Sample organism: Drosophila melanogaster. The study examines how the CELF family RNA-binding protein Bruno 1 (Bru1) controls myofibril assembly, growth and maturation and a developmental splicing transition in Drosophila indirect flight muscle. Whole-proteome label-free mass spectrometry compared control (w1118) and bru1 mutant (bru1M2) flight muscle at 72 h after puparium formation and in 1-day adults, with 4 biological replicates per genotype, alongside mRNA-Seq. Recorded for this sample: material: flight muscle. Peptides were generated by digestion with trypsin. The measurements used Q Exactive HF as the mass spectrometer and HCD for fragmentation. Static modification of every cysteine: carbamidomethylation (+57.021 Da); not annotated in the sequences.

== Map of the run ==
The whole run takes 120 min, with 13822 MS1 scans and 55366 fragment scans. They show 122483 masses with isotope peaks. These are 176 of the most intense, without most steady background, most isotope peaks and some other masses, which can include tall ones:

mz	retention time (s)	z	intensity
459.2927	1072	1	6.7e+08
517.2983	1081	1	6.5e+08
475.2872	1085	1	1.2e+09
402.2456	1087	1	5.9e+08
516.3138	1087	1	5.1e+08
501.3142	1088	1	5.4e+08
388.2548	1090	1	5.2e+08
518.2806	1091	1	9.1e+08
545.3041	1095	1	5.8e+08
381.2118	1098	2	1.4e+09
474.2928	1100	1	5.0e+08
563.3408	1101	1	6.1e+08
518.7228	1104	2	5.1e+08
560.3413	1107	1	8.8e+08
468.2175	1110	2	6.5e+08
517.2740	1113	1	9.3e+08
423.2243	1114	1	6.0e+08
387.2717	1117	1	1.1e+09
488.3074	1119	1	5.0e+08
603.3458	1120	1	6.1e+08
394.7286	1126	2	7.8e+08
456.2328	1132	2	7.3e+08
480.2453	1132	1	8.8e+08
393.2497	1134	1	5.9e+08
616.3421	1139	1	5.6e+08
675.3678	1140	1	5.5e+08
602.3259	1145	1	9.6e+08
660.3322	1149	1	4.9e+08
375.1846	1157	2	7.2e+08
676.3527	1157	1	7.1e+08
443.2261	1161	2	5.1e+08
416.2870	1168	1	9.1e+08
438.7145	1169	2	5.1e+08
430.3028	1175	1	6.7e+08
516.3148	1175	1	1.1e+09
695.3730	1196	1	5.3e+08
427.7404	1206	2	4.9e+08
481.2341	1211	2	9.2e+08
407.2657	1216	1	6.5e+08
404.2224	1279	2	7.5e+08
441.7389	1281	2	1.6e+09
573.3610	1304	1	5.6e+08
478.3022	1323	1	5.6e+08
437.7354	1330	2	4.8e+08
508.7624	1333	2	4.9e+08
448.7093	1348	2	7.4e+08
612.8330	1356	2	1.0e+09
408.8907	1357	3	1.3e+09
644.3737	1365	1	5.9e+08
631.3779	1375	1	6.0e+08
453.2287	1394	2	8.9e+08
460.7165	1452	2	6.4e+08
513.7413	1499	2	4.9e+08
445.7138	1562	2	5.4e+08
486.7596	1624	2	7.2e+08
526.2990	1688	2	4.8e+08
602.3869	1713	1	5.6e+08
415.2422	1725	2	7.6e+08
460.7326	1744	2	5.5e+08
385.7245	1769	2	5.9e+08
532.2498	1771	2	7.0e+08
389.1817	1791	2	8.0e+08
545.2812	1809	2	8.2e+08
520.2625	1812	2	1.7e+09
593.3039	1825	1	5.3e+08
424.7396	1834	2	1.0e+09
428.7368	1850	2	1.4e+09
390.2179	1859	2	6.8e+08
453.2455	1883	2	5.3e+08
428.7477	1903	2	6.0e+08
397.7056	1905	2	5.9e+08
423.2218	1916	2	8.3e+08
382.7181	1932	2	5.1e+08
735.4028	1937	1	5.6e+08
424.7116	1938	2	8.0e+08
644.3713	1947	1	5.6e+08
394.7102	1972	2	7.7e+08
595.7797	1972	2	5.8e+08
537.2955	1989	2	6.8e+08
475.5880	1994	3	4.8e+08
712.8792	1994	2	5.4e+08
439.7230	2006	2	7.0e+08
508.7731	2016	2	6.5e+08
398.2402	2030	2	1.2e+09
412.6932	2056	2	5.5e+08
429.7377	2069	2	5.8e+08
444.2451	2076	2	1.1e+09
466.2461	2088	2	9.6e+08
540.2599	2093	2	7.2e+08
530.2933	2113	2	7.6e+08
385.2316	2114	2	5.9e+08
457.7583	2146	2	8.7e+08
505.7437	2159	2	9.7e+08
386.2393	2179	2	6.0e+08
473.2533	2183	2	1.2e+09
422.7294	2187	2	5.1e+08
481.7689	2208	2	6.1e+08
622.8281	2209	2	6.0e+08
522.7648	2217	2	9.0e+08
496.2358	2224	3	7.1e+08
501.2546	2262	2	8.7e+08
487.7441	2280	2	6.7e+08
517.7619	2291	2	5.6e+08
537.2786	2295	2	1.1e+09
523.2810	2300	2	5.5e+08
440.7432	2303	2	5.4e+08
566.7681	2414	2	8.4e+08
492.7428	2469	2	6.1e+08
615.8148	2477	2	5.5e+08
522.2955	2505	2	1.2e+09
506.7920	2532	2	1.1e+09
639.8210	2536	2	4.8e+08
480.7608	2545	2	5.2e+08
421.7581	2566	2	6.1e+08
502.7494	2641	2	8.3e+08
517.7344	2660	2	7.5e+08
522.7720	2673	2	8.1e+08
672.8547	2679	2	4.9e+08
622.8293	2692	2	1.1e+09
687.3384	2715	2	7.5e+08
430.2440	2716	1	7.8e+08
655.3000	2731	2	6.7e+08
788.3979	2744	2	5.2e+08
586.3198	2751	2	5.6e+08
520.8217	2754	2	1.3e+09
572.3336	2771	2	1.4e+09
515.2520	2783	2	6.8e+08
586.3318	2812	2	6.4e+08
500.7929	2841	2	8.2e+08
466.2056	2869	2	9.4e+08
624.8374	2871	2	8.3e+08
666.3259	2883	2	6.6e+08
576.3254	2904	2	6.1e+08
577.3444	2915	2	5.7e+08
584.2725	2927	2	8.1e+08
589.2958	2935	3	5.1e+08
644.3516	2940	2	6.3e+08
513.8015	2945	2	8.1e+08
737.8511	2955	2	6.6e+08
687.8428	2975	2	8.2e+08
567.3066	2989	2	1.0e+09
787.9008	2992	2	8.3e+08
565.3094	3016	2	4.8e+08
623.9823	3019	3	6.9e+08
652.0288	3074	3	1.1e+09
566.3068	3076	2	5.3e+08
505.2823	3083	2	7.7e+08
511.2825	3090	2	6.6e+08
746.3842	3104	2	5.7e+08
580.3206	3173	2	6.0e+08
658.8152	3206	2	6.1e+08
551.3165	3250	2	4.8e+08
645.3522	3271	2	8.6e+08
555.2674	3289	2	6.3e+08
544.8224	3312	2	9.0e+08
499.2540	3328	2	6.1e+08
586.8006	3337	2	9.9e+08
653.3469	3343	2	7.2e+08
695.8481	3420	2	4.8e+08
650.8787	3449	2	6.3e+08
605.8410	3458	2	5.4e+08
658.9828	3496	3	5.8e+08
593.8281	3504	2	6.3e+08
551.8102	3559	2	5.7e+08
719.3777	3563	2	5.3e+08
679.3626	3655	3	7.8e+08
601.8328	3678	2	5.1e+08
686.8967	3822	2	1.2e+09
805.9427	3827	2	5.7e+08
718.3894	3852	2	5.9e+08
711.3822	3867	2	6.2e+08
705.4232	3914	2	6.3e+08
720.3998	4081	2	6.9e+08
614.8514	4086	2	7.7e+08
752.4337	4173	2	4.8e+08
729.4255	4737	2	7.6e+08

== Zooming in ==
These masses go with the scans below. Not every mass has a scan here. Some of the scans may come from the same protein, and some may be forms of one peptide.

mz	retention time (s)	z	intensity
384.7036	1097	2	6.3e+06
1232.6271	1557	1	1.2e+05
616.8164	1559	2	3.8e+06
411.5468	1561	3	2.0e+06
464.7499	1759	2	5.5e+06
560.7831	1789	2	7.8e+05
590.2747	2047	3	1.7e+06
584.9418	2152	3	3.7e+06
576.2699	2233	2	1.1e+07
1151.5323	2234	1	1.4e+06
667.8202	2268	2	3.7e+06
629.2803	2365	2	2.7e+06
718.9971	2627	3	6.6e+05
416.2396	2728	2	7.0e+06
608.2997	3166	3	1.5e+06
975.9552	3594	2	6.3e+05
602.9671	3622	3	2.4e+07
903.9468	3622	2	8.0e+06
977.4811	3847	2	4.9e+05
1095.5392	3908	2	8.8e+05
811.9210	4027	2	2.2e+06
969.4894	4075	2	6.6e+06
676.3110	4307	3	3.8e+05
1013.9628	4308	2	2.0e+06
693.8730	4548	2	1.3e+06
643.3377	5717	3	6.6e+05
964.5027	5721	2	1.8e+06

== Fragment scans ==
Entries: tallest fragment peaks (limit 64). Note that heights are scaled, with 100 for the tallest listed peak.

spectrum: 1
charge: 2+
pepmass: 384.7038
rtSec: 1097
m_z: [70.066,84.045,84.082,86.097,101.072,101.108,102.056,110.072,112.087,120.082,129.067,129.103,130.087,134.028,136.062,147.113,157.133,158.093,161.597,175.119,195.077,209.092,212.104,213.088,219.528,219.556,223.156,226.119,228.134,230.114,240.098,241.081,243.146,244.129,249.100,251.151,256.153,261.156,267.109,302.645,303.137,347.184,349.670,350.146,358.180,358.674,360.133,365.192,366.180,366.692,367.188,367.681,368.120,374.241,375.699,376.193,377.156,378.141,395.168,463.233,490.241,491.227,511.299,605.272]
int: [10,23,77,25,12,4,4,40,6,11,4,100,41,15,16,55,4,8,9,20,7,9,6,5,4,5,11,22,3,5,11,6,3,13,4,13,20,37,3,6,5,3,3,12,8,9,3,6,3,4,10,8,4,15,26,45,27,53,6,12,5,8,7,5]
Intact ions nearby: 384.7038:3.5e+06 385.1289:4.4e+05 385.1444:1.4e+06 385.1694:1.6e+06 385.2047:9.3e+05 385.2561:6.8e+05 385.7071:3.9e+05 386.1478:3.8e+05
Proposed peptide: EGAHINK
How sure: 95%
Protein: Kinesin-like protein Klp98A (Klp98A, Q9VB25)
Peaks accounted for:
- 84.05: immonium E-H2O
- 84.08: immonium K-NH3
- 86.10: immonium L/I
- 101.07: int(GA-CO)
- 101.11: immonium K
- 102.06: a1
- 110.07: immonium H
- 129.07: int(GA)
- 129.10: y1-H2O
- 130.09: y1-NH3
- 147.11: y1
- 223.16: int(HI-CO)
- 228.13: int(IN)
- 230.11: a3
- 240.10: b3-H2O
- 243.15: y2-H2O
- 244.13: y2-NH3
- 251.15: int(HI)
- 256.15: y4++
- 261.16: y2
- 302.65: b6-H2O++
- 303.14: b6-NH3++
- 365.19: int(HIN)
- 374.24: y3
- 375.70: p-H2O++
- 376.19: p-NH3++
- 377.16: b4-H2O
- 395.17: b4
- 490.24: b5-H2O
- 511.30: y4
- 605.27: b6-NH3

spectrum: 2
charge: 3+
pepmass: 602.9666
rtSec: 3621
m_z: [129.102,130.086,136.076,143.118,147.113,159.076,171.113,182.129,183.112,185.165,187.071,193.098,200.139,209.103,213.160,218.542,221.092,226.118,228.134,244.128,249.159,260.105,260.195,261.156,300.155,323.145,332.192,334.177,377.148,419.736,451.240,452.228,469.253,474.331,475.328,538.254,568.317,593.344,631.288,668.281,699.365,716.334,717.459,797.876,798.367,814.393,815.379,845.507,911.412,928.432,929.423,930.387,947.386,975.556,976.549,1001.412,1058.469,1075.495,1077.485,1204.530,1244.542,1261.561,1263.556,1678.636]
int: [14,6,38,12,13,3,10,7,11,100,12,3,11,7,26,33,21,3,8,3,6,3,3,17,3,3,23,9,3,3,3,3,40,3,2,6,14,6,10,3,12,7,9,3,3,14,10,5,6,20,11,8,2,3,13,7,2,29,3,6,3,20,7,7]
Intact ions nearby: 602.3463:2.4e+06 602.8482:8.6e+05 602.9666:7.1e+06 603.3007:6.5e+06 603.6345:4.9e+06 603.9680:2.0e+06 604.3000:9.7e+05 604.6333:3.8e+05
Proposed peptide: VIYGLGEFNDMVHANK
How sure: 99%
Protein: Carnitine O-Acetyl-Transferase, isoform A (CRAT, Q9VI16)
Peaks accounted for:
- 129.10: y1-H2O
- 130.09: y1-NH3
- 136.08: immonium Y
- 143.12: int(GL-CO)
- 147.11: y1
- 159.08: int(GE-CO)
- 171.11: int(GL)
- 185.17: a2
- 187.07: int(GE)
- 193.10: int(YG-CO)
- 209.10: int(HA)
- 213.16: b2
- 221.09: int(YG)
- 228.13: int(GLG)
- 244.13: y2-NH3
- 261.16: y2
- 300.16: int(LGE)
- 323.15: int(HAN)
- 332.19: y3
- 334.18: int(IYG)
- 377.15: int(FND)
- 451.24: y4-H2O
- 452.23: y4-NH3
- 469.25: y4
- 538.25: y9++
- 568.32: y5
- 631.29: y11++
- 699.37: y6
- 716.33: y13++
- 797.88: y14++
- 814.39: y7
- 911.41: y8-NH3
- 928.43: y8
- 1058.47: y9-NH3
- 1075.50: y9
- 1204.53: y10
- 1244.54: y11-NH3
- 1261.56: y11

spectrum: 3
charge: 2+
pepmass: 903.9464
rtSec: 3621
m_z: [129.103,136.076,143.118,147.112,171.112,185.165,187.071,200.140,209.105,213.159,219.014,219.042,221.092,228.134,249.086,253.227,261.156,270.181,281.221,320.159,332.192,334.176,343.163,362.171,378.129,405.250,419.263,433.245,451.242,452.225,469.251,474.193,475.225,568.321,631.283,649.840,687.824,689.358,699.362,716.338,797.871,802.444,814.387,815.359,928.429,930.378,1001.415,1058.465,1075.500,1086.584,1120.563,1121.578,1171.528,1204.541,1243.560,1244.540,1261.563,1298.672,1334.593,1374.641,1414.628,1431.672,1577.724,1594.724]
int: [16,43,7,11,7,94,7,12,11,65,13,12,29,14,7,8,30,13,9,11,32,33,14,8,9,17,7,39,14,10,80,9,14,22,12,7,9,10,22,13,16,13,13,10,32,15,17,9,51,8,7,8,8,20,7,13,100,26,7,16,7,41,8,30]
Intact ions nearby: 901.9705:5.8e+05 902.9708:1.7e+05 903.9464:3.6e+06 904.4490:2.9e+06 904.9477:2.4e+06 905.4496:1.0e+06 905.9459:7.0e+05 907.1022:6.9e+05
The same neutral mass as scan 2, in a different charge state and at about the same time. Shared peaks include scan 2's y7, y8, y9, y10, y11, y11++, y13++ and y14++.
Proposed peptide: VIYGLGEFNDMVHANK
How sure: 99%
Protein: Carnitine O-Acetyl-Transferase, isoform A (CRAT, Q9VI16)
Peaks accounted for:
- 129.10: y1-H2O
- 136.08: immonium Y
- 143.12: int(GL-CO)
- 147.11: y1
- 171.11: int(GL)
- 185.17: a2
- 187.07: int(GE)
- 209.11: int(HA)
- 213.16: b2
- 221.09: int(YG)
- 228.13: int(GLG)
- 261.16: y2
- 332.19: y3
- 334.18: int(IYG)
- 405.25: a4
- 433.25: b4
- 451.24: y4-H2O
- 452.23: y4-NH3
- 469.25: y4
- 568.32: y5
- 631.28: y11++
- 687.82: y12++
- 699.36: y6
- 716.34: y13++
- 797.87: y14++
- 814.39: y7
- 928.43: y8
- 1058.47: y9-NH3
- 1075.50: y9
- 1204.54: y10
- 1243.56: y11-H2O
- 1244.54: y11-NH3
- 1261.56: y11
- 1374.64: y12
- 1414.63: y13-NH3
- 1431.67: y13
- 1594.72: y14

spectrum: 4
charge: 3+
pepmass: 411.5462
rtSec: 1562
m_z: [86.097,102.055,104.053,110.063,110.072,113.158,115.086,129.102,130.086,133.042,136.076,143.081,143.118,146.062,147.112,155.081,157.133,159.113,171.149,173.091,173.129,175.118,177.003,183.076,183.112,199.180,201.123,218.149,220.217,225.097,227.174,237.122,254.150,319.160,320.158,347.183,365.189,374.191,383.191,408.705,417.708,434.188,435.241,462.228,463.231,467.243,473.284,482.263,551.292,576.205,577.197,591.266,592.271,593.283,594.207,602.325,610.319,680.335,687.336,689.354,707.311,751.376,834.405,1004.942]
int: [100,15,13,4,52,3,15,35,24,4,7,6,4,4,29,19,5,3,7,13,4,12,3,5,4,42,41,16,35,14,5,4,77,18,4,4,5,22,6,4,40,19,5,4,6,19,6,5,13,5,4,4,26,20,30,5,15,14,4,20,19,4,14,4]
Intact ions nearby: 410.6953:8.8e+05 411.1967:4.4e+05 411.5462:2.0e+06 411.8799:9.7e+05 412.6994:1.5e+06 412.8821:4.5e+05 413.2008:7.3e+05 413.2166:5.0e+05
Proposed peptide: EAVVSHQTYAK
How sure: 99%
Protein: Carnitine O-Acetyl-Transferase, isoform A (CRAT, Q9VI16)
Peaks accounted for:
- 102.06: a1
- 110.07: immonium H
- 129.10: y1-H2O
- 130.09: y1-NH3
- 136.08: immonium Y
- 147.11: y1
- 173.09: a2
- 183.08: b2-H2O
- 201.12: y2-NH3
- 218.15: y2
- 365.19: y6-H2O++
- 374.19: y6++
- 408.71: y7-H2O++
- 417.71: y7++
- 467.24: y8++
- 482.26: y4
- 593.28: y5-NH3
- 610.32: y5
- 751.38: b7
- 834.41: y7

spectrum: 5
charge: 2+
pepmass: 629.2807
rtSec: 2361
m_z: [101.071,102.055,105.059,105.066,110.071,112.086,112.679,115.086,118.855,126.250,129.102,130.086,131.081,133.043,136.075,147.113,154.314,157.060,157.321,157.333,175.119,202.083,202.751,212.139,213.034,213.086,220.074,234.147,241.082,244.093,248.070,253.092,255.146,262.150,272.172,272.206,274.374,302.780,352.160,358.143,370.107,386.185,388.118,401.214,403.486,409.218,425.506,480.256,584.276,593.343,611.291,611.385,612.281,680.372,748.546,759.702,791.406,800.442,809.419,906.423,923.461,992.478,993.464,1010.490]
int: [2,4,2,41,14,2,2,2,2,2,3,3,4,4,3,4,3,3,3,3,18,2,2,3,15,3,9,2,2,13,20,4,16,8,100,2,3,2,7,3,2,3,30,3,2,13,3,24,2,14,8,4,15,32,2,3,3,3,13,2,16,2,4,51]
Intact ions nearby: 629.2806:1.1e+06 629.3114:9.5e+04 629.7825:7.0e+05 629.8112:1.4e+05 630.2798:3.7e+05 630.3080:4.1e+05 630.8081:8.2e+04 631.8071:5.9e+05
Proposed peptide: SCSNESLAFSR
How sure: 99%
Protein: Carnitine O-Acetyl-Transferase, isoform A (CRAT, Q9VI16)
Peaks accounted for:
- 102.06: immonium E
- 112.09: immonium R-NH3
- 133.04: immonium C(cam)
- 175.12: y1
- 220.07: a2
- 248.07: b2
- 262.15: y2
- 409.22: y3
- 480.26: y4
- 593.34: y5
- 680.37: y6
- 791.41: y7-H2O
- 809.42: y7
- 906.42: y8-NH3
- 923.46: y8
- 992.48: y9-H2O
- 993.46: y9-NH3
- 1010.49: y9

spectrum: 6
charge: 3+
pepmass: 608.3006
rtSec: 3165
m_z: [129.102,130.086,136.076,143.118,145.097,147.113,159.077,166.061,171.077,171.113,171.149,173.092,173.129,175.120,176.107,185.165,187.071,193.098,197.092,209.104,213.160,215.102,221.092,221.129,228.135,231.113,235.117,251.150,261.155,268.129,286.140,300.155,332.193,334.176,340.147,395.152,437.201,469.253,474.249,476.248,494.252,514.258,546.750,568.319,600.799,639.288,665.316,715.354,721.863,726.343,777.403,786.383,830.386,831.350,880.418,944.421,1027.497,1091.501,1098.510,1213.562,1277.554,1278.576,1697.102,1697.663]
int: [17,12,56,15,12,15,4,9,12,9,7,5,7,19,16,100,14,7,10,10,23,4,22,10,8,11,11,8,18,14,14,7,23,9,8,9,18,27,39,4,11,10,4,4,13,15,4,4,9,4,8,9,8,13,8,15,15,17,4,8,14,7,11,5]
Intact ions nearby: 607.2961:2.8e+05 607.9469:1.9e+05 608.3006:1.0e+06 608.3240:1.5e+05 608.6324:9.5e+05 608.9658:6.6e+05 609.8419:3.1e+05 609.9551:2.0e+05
Against scan 3, the neutral mass is about 16.00 Da heavier. Shared peaks include scan 3's b2, y1, y2, y3, y4 and y5. Shifted by that mass: scan 3's y6 to 715.35, y7 to 830.39, y8 to 944.42, y9 to 1091.50, y11 to 1277.55.
Proposed peptide: VIYGLGEFNDM(ox)VHANK
How sure: 99%
Protein: Carnitine O-Acetyl-Transferase, isoform A (CRAT, Q9VI16)
Peaks accounted for:
- 129.10: y1-H2O
- 130.09: y1-NH3
- 136.08: immonium Y
- 143.12: int(GL-CO)
- 147.11: y1
- 159.08: int(GE-CO)
- 171.11: int(GL)
- 185.17: a2
- 187.07: int(GE)
- 193.10: int(YG-CO)
- 209.10: int(HA)
- 213.16: b2
- 221.09: int(YG)
- 228.14: int(GLG)
- 261.16: y2
- 300.16: int(LGE)
- 332.19: y3
- 334.18: int(IYG)
- 469.25: y4
- 568.32: y5
- 639.29: y11++
- 715.35: y6
- 830.39: y7
- 944.42: y8
- 1027.50: y9-CH4SO
- 1091.50: y9
- 1213.56: y11-CH4SO
- 1277.55: y11

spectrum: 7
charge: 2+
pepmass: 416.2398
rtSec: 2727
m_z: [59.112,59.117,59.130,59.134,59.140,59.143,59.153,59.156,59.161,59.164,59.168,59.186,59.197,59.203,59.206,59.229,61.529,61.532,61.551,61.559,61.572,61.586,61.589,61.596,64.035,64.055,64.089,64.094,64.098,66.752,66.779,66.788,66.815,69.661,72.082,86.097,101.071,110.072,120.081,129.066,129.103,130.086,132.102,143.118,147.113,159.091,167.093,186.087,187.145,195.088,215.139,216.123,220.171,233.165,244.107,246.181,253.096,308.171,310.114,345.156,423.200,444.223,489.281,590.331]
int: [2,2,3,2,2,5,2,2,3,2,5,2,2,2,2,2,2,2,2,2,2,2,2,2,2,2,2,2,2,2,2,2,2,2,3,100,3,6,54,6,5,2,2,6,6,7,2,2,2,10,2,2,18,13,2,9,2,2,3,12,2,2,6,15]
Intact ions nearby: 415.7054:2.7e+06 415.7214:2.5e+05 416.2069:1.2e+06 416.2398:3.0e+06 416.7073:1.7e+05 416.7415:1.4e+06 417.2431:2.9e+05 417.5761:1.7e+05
Proposed peptide: AGITGWVK
How sure: 95%
Protein: acylphosphatase (BcDNA:RH62365, Q9VMR9)
Peaks accounted for:
- 72.08: immonium V
- 86.10: immonium L/I
- 101.07: a2
- 129.07: b2
- 129.10: y1-H2O
- 130.09: y1-NH3
- 147.11: y1
- 159.09: immonium W
- 187.15: int(IT-CO)
- 215.14: int(IT)
- 244.11: int(GW)
- 246.18: y2
- 345.16: int(TGW)
- 444.22: int(TGWV)
- 489.28: y4
- 590.33: y5

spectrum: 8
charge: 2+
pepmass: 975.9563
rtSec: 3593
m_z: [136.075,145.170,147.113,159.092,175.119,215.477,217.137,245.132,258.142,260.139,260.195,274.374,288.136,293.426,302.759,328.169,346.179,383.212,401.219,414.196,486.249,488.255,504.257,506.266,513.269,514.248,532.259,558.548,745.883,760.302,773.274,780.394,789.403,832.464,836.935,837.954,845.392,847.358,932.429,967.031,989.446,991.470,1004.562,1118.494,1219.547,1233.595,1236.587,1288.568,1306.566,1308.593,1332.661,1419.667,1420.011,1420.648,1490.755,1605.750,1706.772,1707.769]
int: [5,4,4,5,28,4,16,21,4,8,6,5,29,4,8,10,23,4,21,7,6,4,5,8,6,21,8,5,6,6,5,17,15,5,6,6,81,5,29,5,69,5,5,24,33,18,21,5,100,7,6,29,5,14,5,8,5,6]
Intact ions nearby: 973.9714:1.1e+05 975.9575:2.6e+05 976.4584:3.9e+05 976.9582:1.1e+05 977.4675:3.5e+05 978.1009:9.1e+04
Proposed peptide: MITWLSTEGSPGCQIDR
How sure: 99%
Protein: acylphosphatase (BcDNA:RH62365, Q9VMR9)
Peaks accounted for:
- 159.09: immonium W
- 175.12: y1
- 217.14: a2
- 245.13: b2
- 260.14: int(TW-CO)
- 288.14: int(TW)
- 328.17: b3-H2O
- 346.18: b3
- 383.21: int(ITW-H2O)
- 401.22: int(ITW)
- 488.26: int(TWLS)
- 513.27: y4-H2O
- 514.25: b4-H2O
- 532.26: b4
- 845.39: y7
- 932.43: y8
- 989.45: y9
- 1118.49: y10
- 1219.55: y11
- 1288.57: y12-H2O
- 1306.57: y12
- 1419.67: y13
- 1420.65: b13
- 1605.75: y14
- 1706.77: y15
- 1707.77: y15 13C

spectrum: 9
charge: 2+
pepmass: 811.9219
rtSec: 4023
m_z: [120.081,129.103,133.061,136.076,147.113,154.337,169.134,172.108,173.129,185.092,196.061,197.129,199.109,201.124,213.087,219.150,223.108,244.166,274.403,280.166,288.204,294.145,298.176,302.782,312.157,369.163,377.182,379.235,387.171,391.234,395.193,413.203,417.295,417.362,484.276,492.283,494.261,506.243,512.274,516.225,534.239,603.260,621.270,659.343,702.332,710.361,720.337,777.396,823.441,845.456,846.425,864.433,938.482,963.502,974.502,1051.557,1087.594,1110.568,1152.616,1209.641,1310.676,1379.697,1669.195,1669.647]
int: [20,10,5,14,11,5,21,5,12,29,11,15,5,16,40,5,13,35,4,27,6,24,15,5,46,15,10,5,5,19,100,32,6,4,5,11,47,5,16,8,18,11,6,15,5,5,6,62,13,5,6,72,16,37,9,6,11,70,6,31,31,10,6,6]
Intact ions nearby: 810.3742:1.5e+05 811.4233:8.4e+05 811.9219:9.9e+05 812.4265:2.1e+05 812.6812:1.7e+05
Proposed peptide: DPVTVFVSPGMTFPK with an M+1 precursor
How sure: 99%
Protein: Carnitine O-Acetyl-Transferase, isoform A (CRAT, Q9VI16)
Peaks accounted for:
- 120.08: immonium F
- 129.10: y1-H2O
- 147.11: y1
- 169.13: int(PV-CO)
- 173.13: int(VT-CO)
- 185.09: a2
- 197.13: int(PV)
- 201.12: int(VT)
- 213.09: b2
- 244.17: y2
- 280.17: int(PVT-H2O)
- 294.15: b3-H2O
- 298.18: int(PVT)
- 312.16: b3
- 387.17: int(PGMT)
- 391.23: y3
- 395.19: b4-H2O
- 413.20: b4
- 484.28: a5
- 492.28: y4
- 494.26: b5-H2O
- 512.27: b5
- 534.24: int(PGMTF)
- 659.34: b6
- 777.40: y7
- 846.43: y8-H2O
- 864.43: y8
- 963.50: y9
- 1110.57: y10
- 1209.64: y11
- 1310.68: y12

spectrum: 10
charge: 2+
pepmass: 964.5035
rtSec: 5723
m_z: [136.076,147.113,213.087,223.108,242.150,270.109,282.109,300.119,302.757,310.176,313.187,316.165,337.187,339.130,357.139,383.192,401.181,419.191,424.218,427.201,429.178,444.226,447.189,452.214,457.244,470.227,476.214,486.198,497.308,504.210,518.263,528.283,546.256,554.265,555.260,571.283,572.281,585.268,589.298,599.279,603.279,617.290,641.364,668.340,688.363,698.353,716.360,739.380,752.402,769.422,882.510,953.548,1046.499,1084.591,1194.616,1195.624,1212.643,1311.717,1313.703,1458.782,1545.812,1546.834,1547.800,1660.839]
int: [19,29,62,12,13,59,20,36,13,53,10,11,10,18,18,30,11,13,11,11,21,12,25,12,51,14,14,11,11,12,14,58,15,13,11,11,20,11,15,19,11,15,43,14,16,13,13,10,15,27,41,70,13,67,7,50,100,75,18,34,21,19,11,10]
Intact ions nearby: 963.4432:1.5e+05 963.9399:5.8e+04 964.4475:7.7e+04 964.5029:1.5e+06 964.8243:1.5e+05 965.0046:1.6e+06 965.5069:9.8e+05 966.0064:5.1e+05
Proposed peptide: LGPDSFVQMALQLAFYK
How sure: 99%
Protein: Carnitine O-Acetyl-Transferase, isoform A (CRAT, Q9VI16)
Peaks accounted for:
- 136.08: immonium Y
- 147.11: y1
- 213.09: int(PD)
- 242.15: int(LQ)
- 270.11: int(GPD)
- 282.11: int(PDS-H2O)
- 300.12: int(PDS)
- 310.18: y2
- 313.19: int(ALQ)
- 357.14: int(GPDS)
- 383.19: b4
- 444.23: int(QMAL)
- 447.19: int(PDSF)
- 452.21: b5-H2O
- 457.24: y3
- 470.23: b5
- 528.28: y4
- 546.26: int(PDSFV)
- 589.30: a6
- 599.28: b6-H2O
- 617.29: b6
- 641.36: y5
- 688.36: a7
- 698.35: b7-H2O
- 716.36: b7
- 752.40: y6-NH3
- 769.42: y6
- 882.51: y7
- 953.55: y8
- 1046.50: b10
- 1084.59: y9
- 1195.62: y10-NH3
- 1212.64: y10
- 1311.72: y11
- 1458.78: y12
- 1545.81: y13
- 1660.84: y14

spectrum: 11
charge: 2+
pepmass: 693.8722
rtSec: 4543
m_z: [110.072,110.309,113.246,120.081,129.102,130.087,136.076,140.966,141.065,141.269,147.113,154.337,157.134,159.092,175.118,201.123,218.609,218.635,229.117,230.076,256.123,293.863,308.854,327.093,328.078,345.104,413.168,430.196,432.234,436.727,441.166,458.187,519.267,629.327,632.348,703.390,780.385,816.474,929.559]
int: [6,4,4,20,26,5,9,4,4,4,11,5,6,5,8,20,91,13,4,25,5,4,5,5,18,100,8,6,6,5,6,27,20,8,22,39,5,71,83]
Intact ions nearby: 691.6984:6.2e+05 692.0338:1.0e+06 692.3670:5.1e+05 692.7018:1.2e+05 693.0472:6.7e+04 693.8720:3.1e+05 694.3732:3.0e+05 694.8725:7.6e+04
Proposed peptide: DNDIILAISAWR
How sure: 99%
Protein: Carnitine O-Acetyl-Transferase, isoform A (CRAT, Q9VI16)
Peaks accounted for:
- 159.09: immonium W
- 175.12: y1
- 201.12: int(IS)
- 229.12: int(DI)
- 230.08: b2
- 327.09: b3-H2O
- 328.08: b3-NH3
- 345.10: b3
- 432.23: y3
- 441.17: b4-NH3
- 458.19: b4
- 519.27: y4
- 632.35: y5
- 703.39: y6
- 816.47: y7
- 929.56: y8

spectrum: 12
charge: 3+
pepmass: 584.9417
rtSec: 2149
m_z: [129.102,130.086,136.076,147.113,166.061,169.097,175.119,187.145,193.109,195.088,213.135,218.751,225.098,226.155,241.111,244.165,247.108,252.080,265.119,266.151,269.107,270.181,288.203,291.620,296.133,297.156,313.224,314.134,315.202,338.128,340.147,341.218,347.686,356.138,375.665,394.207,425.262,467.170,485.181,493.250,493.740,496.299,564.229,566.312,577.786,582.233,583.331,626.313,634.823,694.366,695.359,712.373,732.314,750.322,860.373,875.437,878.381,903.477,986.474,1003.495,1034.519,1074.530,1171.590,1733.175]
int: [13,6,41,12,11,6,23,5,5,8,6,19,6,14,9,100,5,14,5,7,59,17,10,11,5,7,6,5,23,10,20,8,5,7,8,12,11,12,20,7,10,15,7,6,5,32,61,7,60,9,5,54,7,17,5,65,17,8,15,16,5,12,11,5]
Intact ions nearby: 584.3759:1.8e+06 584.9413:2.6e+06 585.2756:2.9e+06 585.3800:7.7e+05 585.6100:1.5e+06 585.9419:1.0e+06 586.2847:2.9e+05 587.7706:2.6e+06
Proposed peptide: MHSEPPAQYESAHLR
How sure: 99%
Protein: Carnitine O-Acetyl-Transferase, isoform A (CRAT, Q9VI16)
Peaks accounted for:
- 136.08: immonium Y
- 169.10: int(PA)
- 175.12: y1
- 213.14: y3++
- 225.10: int(HS)
- 241.11: a2
- 266.15: int(PPA)
- 269.11: b2
- 288.20: y2
- 291.62: b5++
- 296.13: int(SAH)
- 297.16: int(PAQ)
- 314.13: int(SEP)
- 338.13: b3-H2O
- 340.15: b6++
- 347.69: y6-H2O++
- 356.14: b3
- 375.67: b7++
- 394.21: int(PPAQ)
- 425.26: y3
- 467.17: b4-H2O
- 485.18: b4
- 493.25: y8-H2O++
- 493.74: y8-NH3++
- 496.30: y4
- 564.23: b5-H2O
- 577.79: y10-NH3++
- 582.23: b5
- 583.33: y5
- 626.31: y11-NH3++
- 634.82: y11++
- 694.37: y6-H2O
- 712.37: y6
- 732.31: b7-H2O
- 750.32: b7
- 860.37: b8-H2O
- 875.44: y7
- 878.38: b8
- 986.47: y8-NH3
- 1003.50: y8
- 1074.53: y9
- 1171.59: y10

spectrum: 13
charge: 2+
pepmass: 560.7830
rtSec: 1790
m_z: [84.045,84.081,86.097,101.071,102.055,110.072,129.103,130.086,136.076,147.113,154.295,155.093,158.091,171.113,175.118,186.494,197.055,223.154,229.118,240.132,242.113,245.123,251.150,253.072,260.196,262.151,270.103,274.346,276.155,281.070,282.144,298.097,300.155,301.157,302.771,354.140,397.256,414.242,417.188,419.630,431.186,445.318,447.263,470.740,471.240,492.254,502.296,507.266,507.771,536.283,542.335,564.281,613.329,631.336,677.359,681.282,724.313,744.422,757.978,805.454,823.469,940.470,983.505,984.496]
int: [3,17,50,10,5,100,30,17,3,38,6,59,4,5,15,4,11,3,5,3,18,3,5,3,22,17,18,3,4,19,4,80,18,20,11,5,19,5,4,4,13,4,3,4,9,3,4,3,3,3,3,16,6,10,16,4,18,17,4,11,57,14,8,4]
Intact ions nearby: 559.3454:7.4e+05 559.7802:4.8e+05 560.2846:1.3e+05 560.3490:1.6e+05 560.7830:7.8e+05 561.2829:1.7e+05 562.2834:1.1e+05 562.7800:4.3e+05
Proposed peptide: HCPITDHLK
How sure: 99%
Protein: Carnitine O-Acetyl-Transferase, isoform A (CRAT, Q9VI16)
Peaks accounted for:
- 84.08: immonium K-NH3
- 86.10: immonium L/I
- 110.07: immonium H
- 129.10: y1-H2O
- 130.09: y1-NH3
- 147.11: y1
- 223.15: int(HL-CO)
- 251.15: int(HL)
- 260.20: y2
- 270.10: a2
- 298.10: b2
- 354.14: int(TDH)
- 397.26: y3
- 431.19: b7++
- 492.25: y8++
- 564.28: int(PITDH)
- 613.33: y5
- 677.36: int(PITDHL)
- 724.31: b6
- 805.45: y7-H2O
- 823.47: y7
- 983.51: y8

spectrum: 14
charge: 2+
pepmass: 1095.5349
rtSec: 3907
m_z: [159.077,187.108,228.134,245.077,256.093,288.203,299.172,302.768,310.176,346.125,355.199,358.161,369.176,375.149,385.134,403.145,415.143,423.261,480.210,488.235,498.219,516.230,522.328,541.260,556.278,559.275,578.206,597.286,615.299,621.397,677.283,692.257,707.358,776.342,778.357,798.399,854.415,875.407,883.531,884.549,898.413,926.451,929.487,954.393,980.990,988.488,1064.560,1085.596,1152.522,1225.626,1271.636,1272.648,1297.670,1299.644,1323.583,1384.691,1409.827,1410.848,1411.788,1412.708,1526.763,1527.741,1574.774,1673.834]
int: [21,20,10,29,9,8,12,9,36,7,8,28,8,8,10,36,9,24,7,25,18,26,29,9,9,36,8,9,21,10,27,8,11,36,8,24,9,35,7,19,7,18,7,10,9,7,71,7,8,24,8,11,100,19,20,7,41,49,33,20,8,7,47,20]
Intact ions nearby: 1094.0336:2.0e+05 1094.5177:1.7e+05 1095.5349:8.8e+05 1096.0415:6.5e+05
Proposed peptide: GTDEIVYNPDSDYVVVIYK with an M+1 precursor
How sure: 99%
Protein: Carnitine O-Acetyl-Transferase, isoform A (CRAT, Q9VI16)
Peaks accounted for:
- 159.08: b2
- 256.09: b3-H2O
- 310.18: y2
- 346.13: int(TDE)
- 358.16: int(DEI)
- 375.15: a4
- 385.13: b4-H2O
- 403.15: b4
- 415.14: int(PDSD)
- 423.26: y3
- 488.24: a5
- 498.22: b5-H2O
- 516.23: b5
- 522.33: y4
- 578.21: int(PDSDY)
- 597.29: b6-H2O
- 615.30: b6
- 621.40: y5
- 778.36: b7
- 883.53: y7
- 1085.60: y9
- 1297.67: y11
- 1574.77: y13
- 1673.83: y14

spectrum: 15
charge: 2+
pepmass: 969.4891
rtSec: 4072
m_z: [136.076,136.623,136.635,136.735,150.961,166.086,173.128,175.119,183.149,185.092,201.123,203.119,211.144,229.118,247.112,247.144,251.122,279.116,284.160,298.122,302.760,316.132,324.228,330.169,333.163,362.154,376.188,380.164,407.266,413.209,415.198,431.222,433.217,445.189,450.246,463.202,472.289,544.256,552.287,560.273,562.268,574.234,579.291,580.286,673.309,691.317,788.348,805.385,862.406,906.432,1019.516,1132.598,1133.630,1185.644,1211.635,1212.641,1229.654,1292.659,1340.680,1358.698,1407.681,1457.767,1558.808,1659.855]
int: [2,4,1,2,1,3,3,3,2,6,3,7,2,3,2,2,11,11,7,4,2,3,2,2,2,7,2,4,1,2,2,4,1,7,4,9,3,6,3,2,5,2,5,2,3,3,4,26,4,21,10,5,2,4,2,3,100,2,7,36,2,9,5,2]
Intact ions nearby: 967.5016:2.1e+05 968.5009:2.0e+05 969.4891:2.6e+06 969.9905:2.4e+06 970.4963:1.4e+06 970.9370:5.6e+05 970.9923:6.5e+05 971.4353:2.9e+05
Proposed peptide: FMTTVEPLLTPEEFQR
How sure: 99%
Protein: Carnitine O-Acetyl-Transferase, isoform A (CRAT, Q9VI16)
Peaks accounted for:
- 173.13: int(TV-CO)
- 175.12: y1
- 183.15: int(PL-CO)
- 201.12: int(TV)
- 211.14: int(PL)
- 229.12: int(VE)
- 251.12: a2
- 279.12: b2
- 324.23: int(PLL)
- 362.15: b3-H2O
- 380.16: b3
- 433.22: y3-NH3
- 450.25: y3
- 463.20: b4-H2O
- 552.29: a5
- 562.27: b5-H2O
- 579.29: y4
- 580.29: b5
- 691.32: b6-H2O
- 805.39: y6
- 906.43: y7
- 1019.52: y8
- 1132.60: y9
- 1211.64: y10-H2O
- 1212.64: b11-H2O
- 1229.65: y10
- 1340.68: y11-H2O
- 1358.70: y11
- 1457.77: y12
- 1558.81: y13
- 1659.86: y14

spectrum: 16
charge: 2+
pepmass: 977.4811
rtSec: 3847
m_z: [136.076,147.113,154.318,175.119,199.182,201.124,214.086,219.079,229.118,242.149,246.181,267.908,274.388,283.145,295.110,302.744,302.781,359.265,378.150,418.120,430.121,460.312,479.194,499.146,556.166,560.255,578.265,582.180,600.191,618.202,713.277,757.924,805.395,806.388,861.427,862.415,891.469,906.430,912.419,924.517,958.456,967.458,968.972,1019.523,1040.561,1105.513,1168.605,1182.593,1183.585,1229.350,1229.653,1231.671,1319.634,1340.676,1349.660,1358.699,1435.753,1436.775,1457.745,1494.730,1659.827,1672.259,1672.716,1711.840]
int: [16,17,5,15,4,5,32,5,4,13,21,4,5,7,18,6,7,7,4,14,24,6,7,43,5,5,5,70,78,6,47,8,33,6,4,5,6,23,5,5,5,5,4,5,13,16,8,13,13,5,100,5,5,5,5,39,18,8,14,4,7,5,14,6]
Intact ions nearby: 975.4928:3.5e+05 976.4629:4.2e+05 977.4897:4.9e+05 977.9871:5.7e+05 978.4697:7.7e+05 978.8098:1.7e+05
Relative to scan 15, the neutral mass is about 15.98 Da heavier. The peaks in common include that scan's y1, y6, y7, y8, y10, y11, y12 and y14.
Proposed peptide: FM(ox)TTVEPLLTPEEFQR
How sure: 99%
Protein: Carnitine O-Acetyl-Transferase, isoform A (CRAT, Q9VI16)
Peaks accounted for:
- 175.12: y1
- 295.11: b2
- 378.15: b3-H2O
- 479.19: b4-H2O
- 578.27: b5-H2O
- 805.40: y6
- 906.43: y7
- 968.97: p-NH3++
- 1019.52: y8
- 1229.65: y10
- 1340.68: y11-H2O
- 1358.70: y11
- 1457.75: y12
- 1659.83: y14

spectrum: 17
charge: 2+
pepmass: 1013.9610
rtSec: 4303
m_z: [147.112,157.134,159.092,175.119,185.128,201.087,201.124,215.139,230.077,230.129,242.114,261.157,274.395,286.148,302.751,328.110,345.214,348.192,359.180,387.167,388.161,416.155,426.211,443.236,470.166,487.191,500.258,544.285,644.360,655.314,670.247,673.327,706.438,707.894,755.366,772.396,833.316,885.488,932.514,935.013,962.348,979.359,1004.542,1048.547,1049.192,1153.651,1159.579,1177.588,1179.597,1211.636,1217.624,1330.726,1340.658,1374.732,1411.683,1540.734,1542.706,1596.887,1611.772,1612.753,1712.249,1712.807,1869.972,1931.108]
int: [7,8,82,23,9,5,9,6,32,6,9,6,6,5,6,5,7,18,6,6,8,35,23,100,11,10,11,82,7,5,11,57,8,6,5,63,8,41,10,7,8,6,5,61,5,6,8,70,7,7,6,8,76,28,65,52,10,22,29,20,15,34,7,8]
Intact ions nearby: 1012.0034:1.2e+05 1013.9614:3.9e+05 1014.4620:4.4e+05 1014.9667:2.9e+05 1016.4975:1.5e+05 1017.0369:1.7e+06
Proposed peptide: DNWAEAYEYLVETPGNR
How sure: 99%
Protein: Carnitine O-Acetyl-Transferase, isoform A (CRAT, Q9VI16)
Peaks accounted for:
- 159.09: immonium W
- 175.12: y1
- 201.09: int(AE)
- 230.08: b2
- 387.17: int(WAE)
- 388.16: a3
- 416.16: b3
- 426.21: y4-NH3
- 443.24: y4
- 470.17: b4-NH3
- 487.19: b4
- 544.29: y5
- 655.31: y6-H2O
- 670.25: b6-NH3
- 673.33: y6
- 755.37: y7-NH3
- 772.40: y7
- 833.32: b7-NH3
- 885.49: y8
- 962.35: b8-NH3
- 1048.55: y9
- 1159.58: y10-H2O
- 1177.59: y10
- 1340.66: y11
- 1411.68: y12
- 1540.73: y13
- 1611.77: y14

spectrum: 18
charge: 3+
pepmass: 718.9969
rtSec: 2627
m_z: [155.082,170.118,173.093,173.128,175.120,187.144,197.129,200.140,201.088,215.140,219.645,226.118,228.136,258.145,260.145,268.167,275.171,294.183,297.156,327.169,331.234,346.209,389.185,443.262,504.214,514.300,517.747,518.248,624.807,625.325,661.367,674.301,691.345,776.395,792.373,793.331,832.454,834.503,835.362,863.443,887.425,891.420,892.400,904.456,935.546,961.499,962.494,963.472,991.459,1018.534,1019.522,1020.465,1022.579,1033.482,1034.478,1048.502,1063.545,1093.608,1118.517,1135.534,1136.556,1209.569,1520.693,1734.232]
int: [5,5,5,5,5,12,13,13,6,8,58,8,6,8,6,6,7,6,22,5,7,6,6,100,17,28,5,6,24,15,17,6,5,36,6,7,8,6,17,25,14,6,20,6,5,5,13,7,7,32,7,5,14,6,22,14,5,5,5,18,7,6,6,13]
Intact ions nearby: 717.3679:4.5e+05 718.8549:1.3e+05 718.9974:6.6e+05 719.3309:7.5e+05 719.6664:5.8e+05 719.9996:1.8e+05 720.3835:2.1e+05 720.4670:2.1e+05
Proposed peptide: MKEDPSFGQSGSQDFAPAQK
How sure: 99%
Protein: Carnitine O-Acetyl-Transferase, isoform A (CRAT, Q9VI16)
Peaks accounted for:
- 258.15: y2-NH3
- 260.15: b2
- 275.17: y2
- 297.16: int(PAQ)
- 346.21: y3
- 389.19: b3
- 443.26: y4
- 504.21: b4
- 514.30: y5
- 661.37: y6
- 776.40: y7
- 835.36: b7
- 887.43: y8-NH3
- 892.40: b8
- 904.46: y8
- 1020.47: b9
- 1048.50: y10
- 1118.52: y11-NH3
- 1135.53: y11

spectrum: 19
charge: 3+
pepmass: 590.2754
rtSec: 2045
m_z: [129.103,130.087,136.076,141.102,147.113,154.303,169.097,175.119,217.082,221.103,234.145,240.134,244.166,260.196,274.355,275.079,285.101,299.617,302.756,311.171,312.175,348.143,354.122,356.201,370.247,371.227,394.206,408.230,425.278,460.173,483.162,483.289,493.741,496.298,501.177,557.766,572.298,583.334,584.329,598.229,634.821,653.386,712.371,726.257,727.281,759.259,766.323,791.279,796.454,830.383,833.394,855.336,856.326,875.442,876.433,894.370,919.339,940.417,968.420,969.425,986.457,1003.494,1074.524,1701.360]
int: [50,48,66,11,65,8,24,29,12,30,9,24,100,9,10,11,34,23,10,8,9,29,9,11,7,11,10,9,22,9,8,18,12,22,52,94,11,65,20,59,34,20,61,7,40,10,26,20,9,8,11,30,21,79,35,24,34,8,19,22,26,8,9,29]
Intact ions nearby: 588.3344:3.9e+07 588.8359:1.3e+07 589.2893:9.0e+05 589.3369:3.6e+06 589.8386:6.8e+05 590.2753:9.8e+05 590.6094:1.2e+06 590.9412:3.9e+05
Relative to scan 12, the neutral mass is about 16.00 Da heavier. Recurring here: scan 12's y1, y4, y5, y6, y7, y8, y9 and y11++. Moved by the same mass, divided by the ion's charge: scan 12's b2 to 285.10, b4 to 501.18, b5 to 598.23, b5++ to 299.62, b6++ to 348.14.
Proposed peptide: M(ox)HSEPPAQYESAHLR
How sure: 99%
Protein: Carnitine O-Acetyl-Transferase, isoform A (CRAT, Q9VI16)
Peaks accounted for:
- 136.08: immonium Y
- 141.10: int(PA-CO)
- 169.10: int(PA)
- 175.12: y1
- 217.08: int(SE)
- 221.10: b2-CH4SO
- 285.10: b2
- 299.62: b5++
- 348.14: b6++
- 354.12: b3-H2O
- 394.21: int(PPAQ)
- 408.23: y3-NH3
- 483.16: b4-H2O
- 493.74: y8-NH3++
- 496.30: y4
- 501.18: b4
- 583.33: y5
- 598.23: b5
- 634.82: y11++
- 712.37: y6
- 766.32: b7
- 830.38: b8-CH4SO
- 875.44: y7
- 894.37: b8
- 986.46: y8-NH3
- 1003.49: y8
- 1074.52: y9

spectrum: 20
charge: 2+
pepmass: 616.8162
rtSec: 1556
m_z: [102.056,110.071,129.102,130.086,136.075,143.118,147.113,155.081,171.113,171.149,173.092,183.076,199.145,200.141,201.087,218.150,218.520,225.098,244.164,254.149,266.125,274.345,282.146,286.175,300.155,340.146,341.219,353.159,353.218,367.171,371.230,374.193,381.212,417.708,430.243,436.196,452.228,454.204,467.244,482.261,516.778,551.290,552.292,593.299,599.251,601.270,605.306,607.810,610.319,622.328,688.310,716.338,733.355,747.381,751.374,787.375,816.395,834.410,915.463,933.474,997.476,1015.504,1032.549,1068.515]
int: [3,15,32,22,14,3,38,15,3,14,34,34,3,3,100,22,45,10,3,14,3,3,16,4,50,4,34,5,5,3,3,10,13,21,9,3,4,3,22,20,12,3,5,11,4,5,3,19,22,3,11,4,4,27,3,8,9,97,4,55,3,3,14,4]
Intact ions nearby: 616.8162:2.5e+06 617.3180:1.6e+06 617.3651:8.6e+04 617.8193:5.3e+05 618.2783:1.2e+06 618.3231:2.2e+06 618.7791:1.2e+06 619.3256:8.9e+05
Same neutral mass as scan 4, at another charge and at about the same time. The peaks in common include scan 4's y1, y2, y4, y5, y6++, y7, y7++ and y8++.
Proposed peptide: EAVVSHQTYAK
How sure: 99%
Protein: Carnitine O-Acetyl-Transferase, isoform A (CRAT, Q9VI16)
Peaks accounted for:
- 102.06: a1
- 110.07: immonium H
- 129.10: y1-H2O
- 130.09: y1-NH3
- 136.08: immonium Y
- 143.12: int(AV-CO)
- 147.11: y1
- 171.11: int(AV)
- 171.15: int(VV-CO)
- 173.09: a2
- 183.08: b2-H2O
- 199.15: int(VV)
- 200.14: y2-H2O
- 201.09: b2
- 218.15: y2
- 225.10: int(SH)
- 266.13: int(HQ)
- 282.15: b3-H2O
- 286.18: int(VVS)
- 300.16: b3
- 353.16: int(SHQ)
- 367.17: int(HQT)
- 374.19: y6++
- 381.21: y3
- 417.71: y7++
- 452.23: int(VSHQ)
- 454.20: int(SHQT)
- 467.24: y8++
- 482.26: y4
- 516.78: y9++
- 552.29: y10++
- 605.31: b6-H2O
- 607.81: p-H2O++
- 610.32: y5
- 747.38: y6
- 751.37: b7
- 816.40: y7-H2O
- 834.41: y7
- 915.46: y8-H2O
- 933.47: y8
- 997.48: b9-H2O
- 1032.55: y9
- 1068.52: b10-H2O

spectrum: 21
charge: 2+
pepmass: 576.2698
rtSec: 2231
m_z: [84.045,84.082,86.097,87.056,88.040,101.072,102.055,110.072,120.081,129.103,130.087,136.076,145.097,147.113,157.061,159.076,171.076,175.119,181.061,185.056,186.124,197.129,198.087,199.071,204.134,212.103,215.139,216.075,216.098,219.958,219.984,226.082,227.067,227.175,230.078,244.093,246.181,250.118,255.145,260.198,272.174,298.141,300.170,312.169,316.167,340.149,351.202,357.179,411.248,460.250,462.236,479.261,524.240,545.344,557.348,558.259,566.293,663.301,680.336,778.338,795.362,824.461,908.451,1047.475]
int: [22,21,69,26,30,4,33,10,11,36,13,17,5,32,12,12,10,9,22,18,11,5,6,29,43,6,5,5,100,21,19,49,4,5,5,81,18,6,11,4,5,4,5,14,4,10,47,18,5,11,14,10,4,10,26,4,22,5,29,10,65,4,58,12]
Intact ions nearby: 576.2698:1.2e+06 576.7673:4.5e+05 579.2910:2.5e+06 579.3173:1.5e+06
Proposed peptide: NELDNSQFGK
How sure: 99%
Protein: Carnitine O-Acetyl-Transferase, isoform A (CRAT, Q9VI16)
Peaks accounted for:
- 84.05: immonium E-H2O
- 84.08: immonium K-NH3
- 86.10: immonium L/I
- 87.06: a1
- 88.04: immonium D
- 101.07: immonium Q
- 102.06: immonium E
- 120.08: immonium F
- 129.10: y1-H2O
- 130.09: y1-NH3
- 147.11: y1
- 186.12: y2-H2O
- 204.13: y2
- 216.10: a2
- 226.08: b2-H2O
- 227.07: b2-NH3
- 230.08: int(DN)
- 244.09: b2
- 340.15: b3-NH3
- 351.20: y3
- 357.18: b3
- 462.24: y4-NH3
- 479.26: y4
- 566.29: y5
- 680.34: y6
- 778.34: y7-NH3
- 795.36: y7
- 908.45: y8

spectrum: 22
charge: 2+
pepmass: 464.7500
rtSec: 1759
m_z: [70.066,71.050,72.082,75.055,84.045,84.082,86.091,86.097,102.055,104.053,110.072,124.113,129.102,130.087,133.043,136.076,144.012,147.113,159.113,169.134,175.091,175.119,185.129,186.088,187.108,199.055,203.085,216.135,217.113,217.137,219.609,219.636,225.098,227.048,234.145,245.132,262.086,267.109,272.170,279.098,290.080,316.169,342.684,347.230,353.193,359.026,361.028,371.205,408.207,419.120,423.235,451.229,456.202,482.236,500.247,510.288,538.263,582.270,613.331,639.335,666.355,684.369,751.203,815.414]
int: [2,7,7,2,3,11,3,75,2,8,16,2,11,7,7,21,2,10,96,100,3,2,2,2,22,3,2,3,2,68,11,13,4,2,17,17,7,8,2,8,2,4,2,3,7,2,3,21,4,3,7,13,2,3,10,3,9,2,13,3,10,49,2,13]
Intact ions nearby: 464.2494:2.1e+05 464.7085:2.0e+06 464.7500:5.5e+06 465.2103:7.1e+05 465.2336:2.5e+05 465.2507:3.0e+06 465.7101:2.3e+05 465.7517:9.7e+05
Proposed peptide: LMALEHSK
How sure: 99%
Protein: Carnitine O-Acetyl-Transferase, isoform A (CRAT, Q9VI16)
Peaks accounted for:
- 84.05: immonium E-H2O
- 84.08: immonium K-NH3
- 86.10: immonium L/I
- 102.06: immonium E
- 104.05: immonium M
- 110.07: immonium H
- 129.10: y1-H2O
- 130.09: y1-NH3
- 147.11: y1
- 175.09: int(MA-CO)
- 185.13: int(AL)
- 203.09: int(MA)
- 216.14: y2-H2O
- 217.14: a2
- 225.10: int(HS)
- 234.15: y2
- 245.13: b2
- 267.11: int(EH)
- 316.17: b3
- 342.68: y6++
- 353.19: y3-H2O
- 371.21: y3
- 408.21: y7++
- 451.23: int(ALEH)
- 482.24: y4-H2O
- 500.25: y4
- 613.33: y5
- 666.36: y6-H2O
- 684.37: y6
- 815.41: y7

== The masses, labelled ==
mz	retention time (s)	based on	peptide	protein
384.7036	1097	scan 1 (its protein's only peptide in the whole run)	EGAHINK	Klp98A (rests on one peptide)
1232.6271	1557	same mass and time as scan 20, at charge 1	EAVVSHQTYAK	CRAT
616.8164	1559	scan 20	EAVVSHQTYAK	CRAT
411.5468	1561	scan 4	EAVVSHQTYAK	CRAT
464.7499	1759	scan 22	LMALEHSK	CRAT
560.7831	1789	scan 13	HCPITDHLK	CRAT
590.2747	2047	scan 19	M(ox)HSEPPAQYESAHLR	CRAT
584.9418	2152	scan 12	MHSEPPAQYESAHLR	CRAT
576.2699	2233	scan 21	NELDNSQFGK	CRAT
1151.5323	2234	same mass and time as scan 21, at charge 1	NELDNSQFGK	CRAT
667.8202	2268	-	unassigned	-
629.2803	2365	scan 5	SCSNESLAFSR	CRAT
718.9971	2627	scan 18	MKEDPSFGQSGSQDFAPAQK	CRAT
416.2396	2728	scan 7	AGITGWVK	acylphosphatase (Q9VMR9)
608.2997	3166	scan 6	VIYGLGEFNDM(ox)VHANK	CRAT
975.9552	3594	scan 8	MITWLSTEGSPGCQIDR	acylphosphatase (Q9VMR9)
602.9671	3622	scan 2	VIYGLGEFNDMVHANK	CRAT
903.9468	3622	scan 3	VIYGLGEFNDMVHANK	CRAT
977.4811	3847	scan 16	FM(ox)TTVEPLLTPEEFQR	CRAT
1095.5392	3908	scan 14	GTDEIVYNPDSDYVVVIYK with an M+1 precursor	CRAT
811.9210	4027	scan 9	DPVTVFVSPGMTFPK with an M+1 precursor	CRAT
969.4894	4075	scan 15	FMTTVEPLLTPEEFQR	CRAT
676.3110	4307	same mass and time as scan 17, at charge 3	DNWAEAYEYLVETPGNR	CRAT
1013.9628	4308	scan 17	DNWAEAYEYLVETPGNR	CRAT
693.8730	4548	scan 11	DNDIILAISAWR	CRAT
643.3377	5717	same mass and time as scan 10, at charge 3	LGPDSFVQMALQLAFYK	CRAT
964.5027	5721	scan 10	LGPDSFVQMALQLAFYK	CRAT

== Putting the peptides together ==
- Scans 2, 3, 4, 5, 6, 9, 10, 11, 12, 13, 14, 15, 16, 17, 18, 19, 20, 21 and 22: 14 peptides of Carnitine O-Acetyl-Transferase, isoform A (CRAT, Q9VI16). These scans cover residues 89-104, 149-163, 179-194, 203-212, 223-241, 289-305, 393-412, 460-491, 503-513, 531-541, 558-565 and 615-635 of its 662 residues.
- Scans 7 and 8: 2 peptides of acylphosphatase (BcDNA:RH62365, Q9VMR9). These scans cover residues 36-43 and 64-80 of its 101 residues.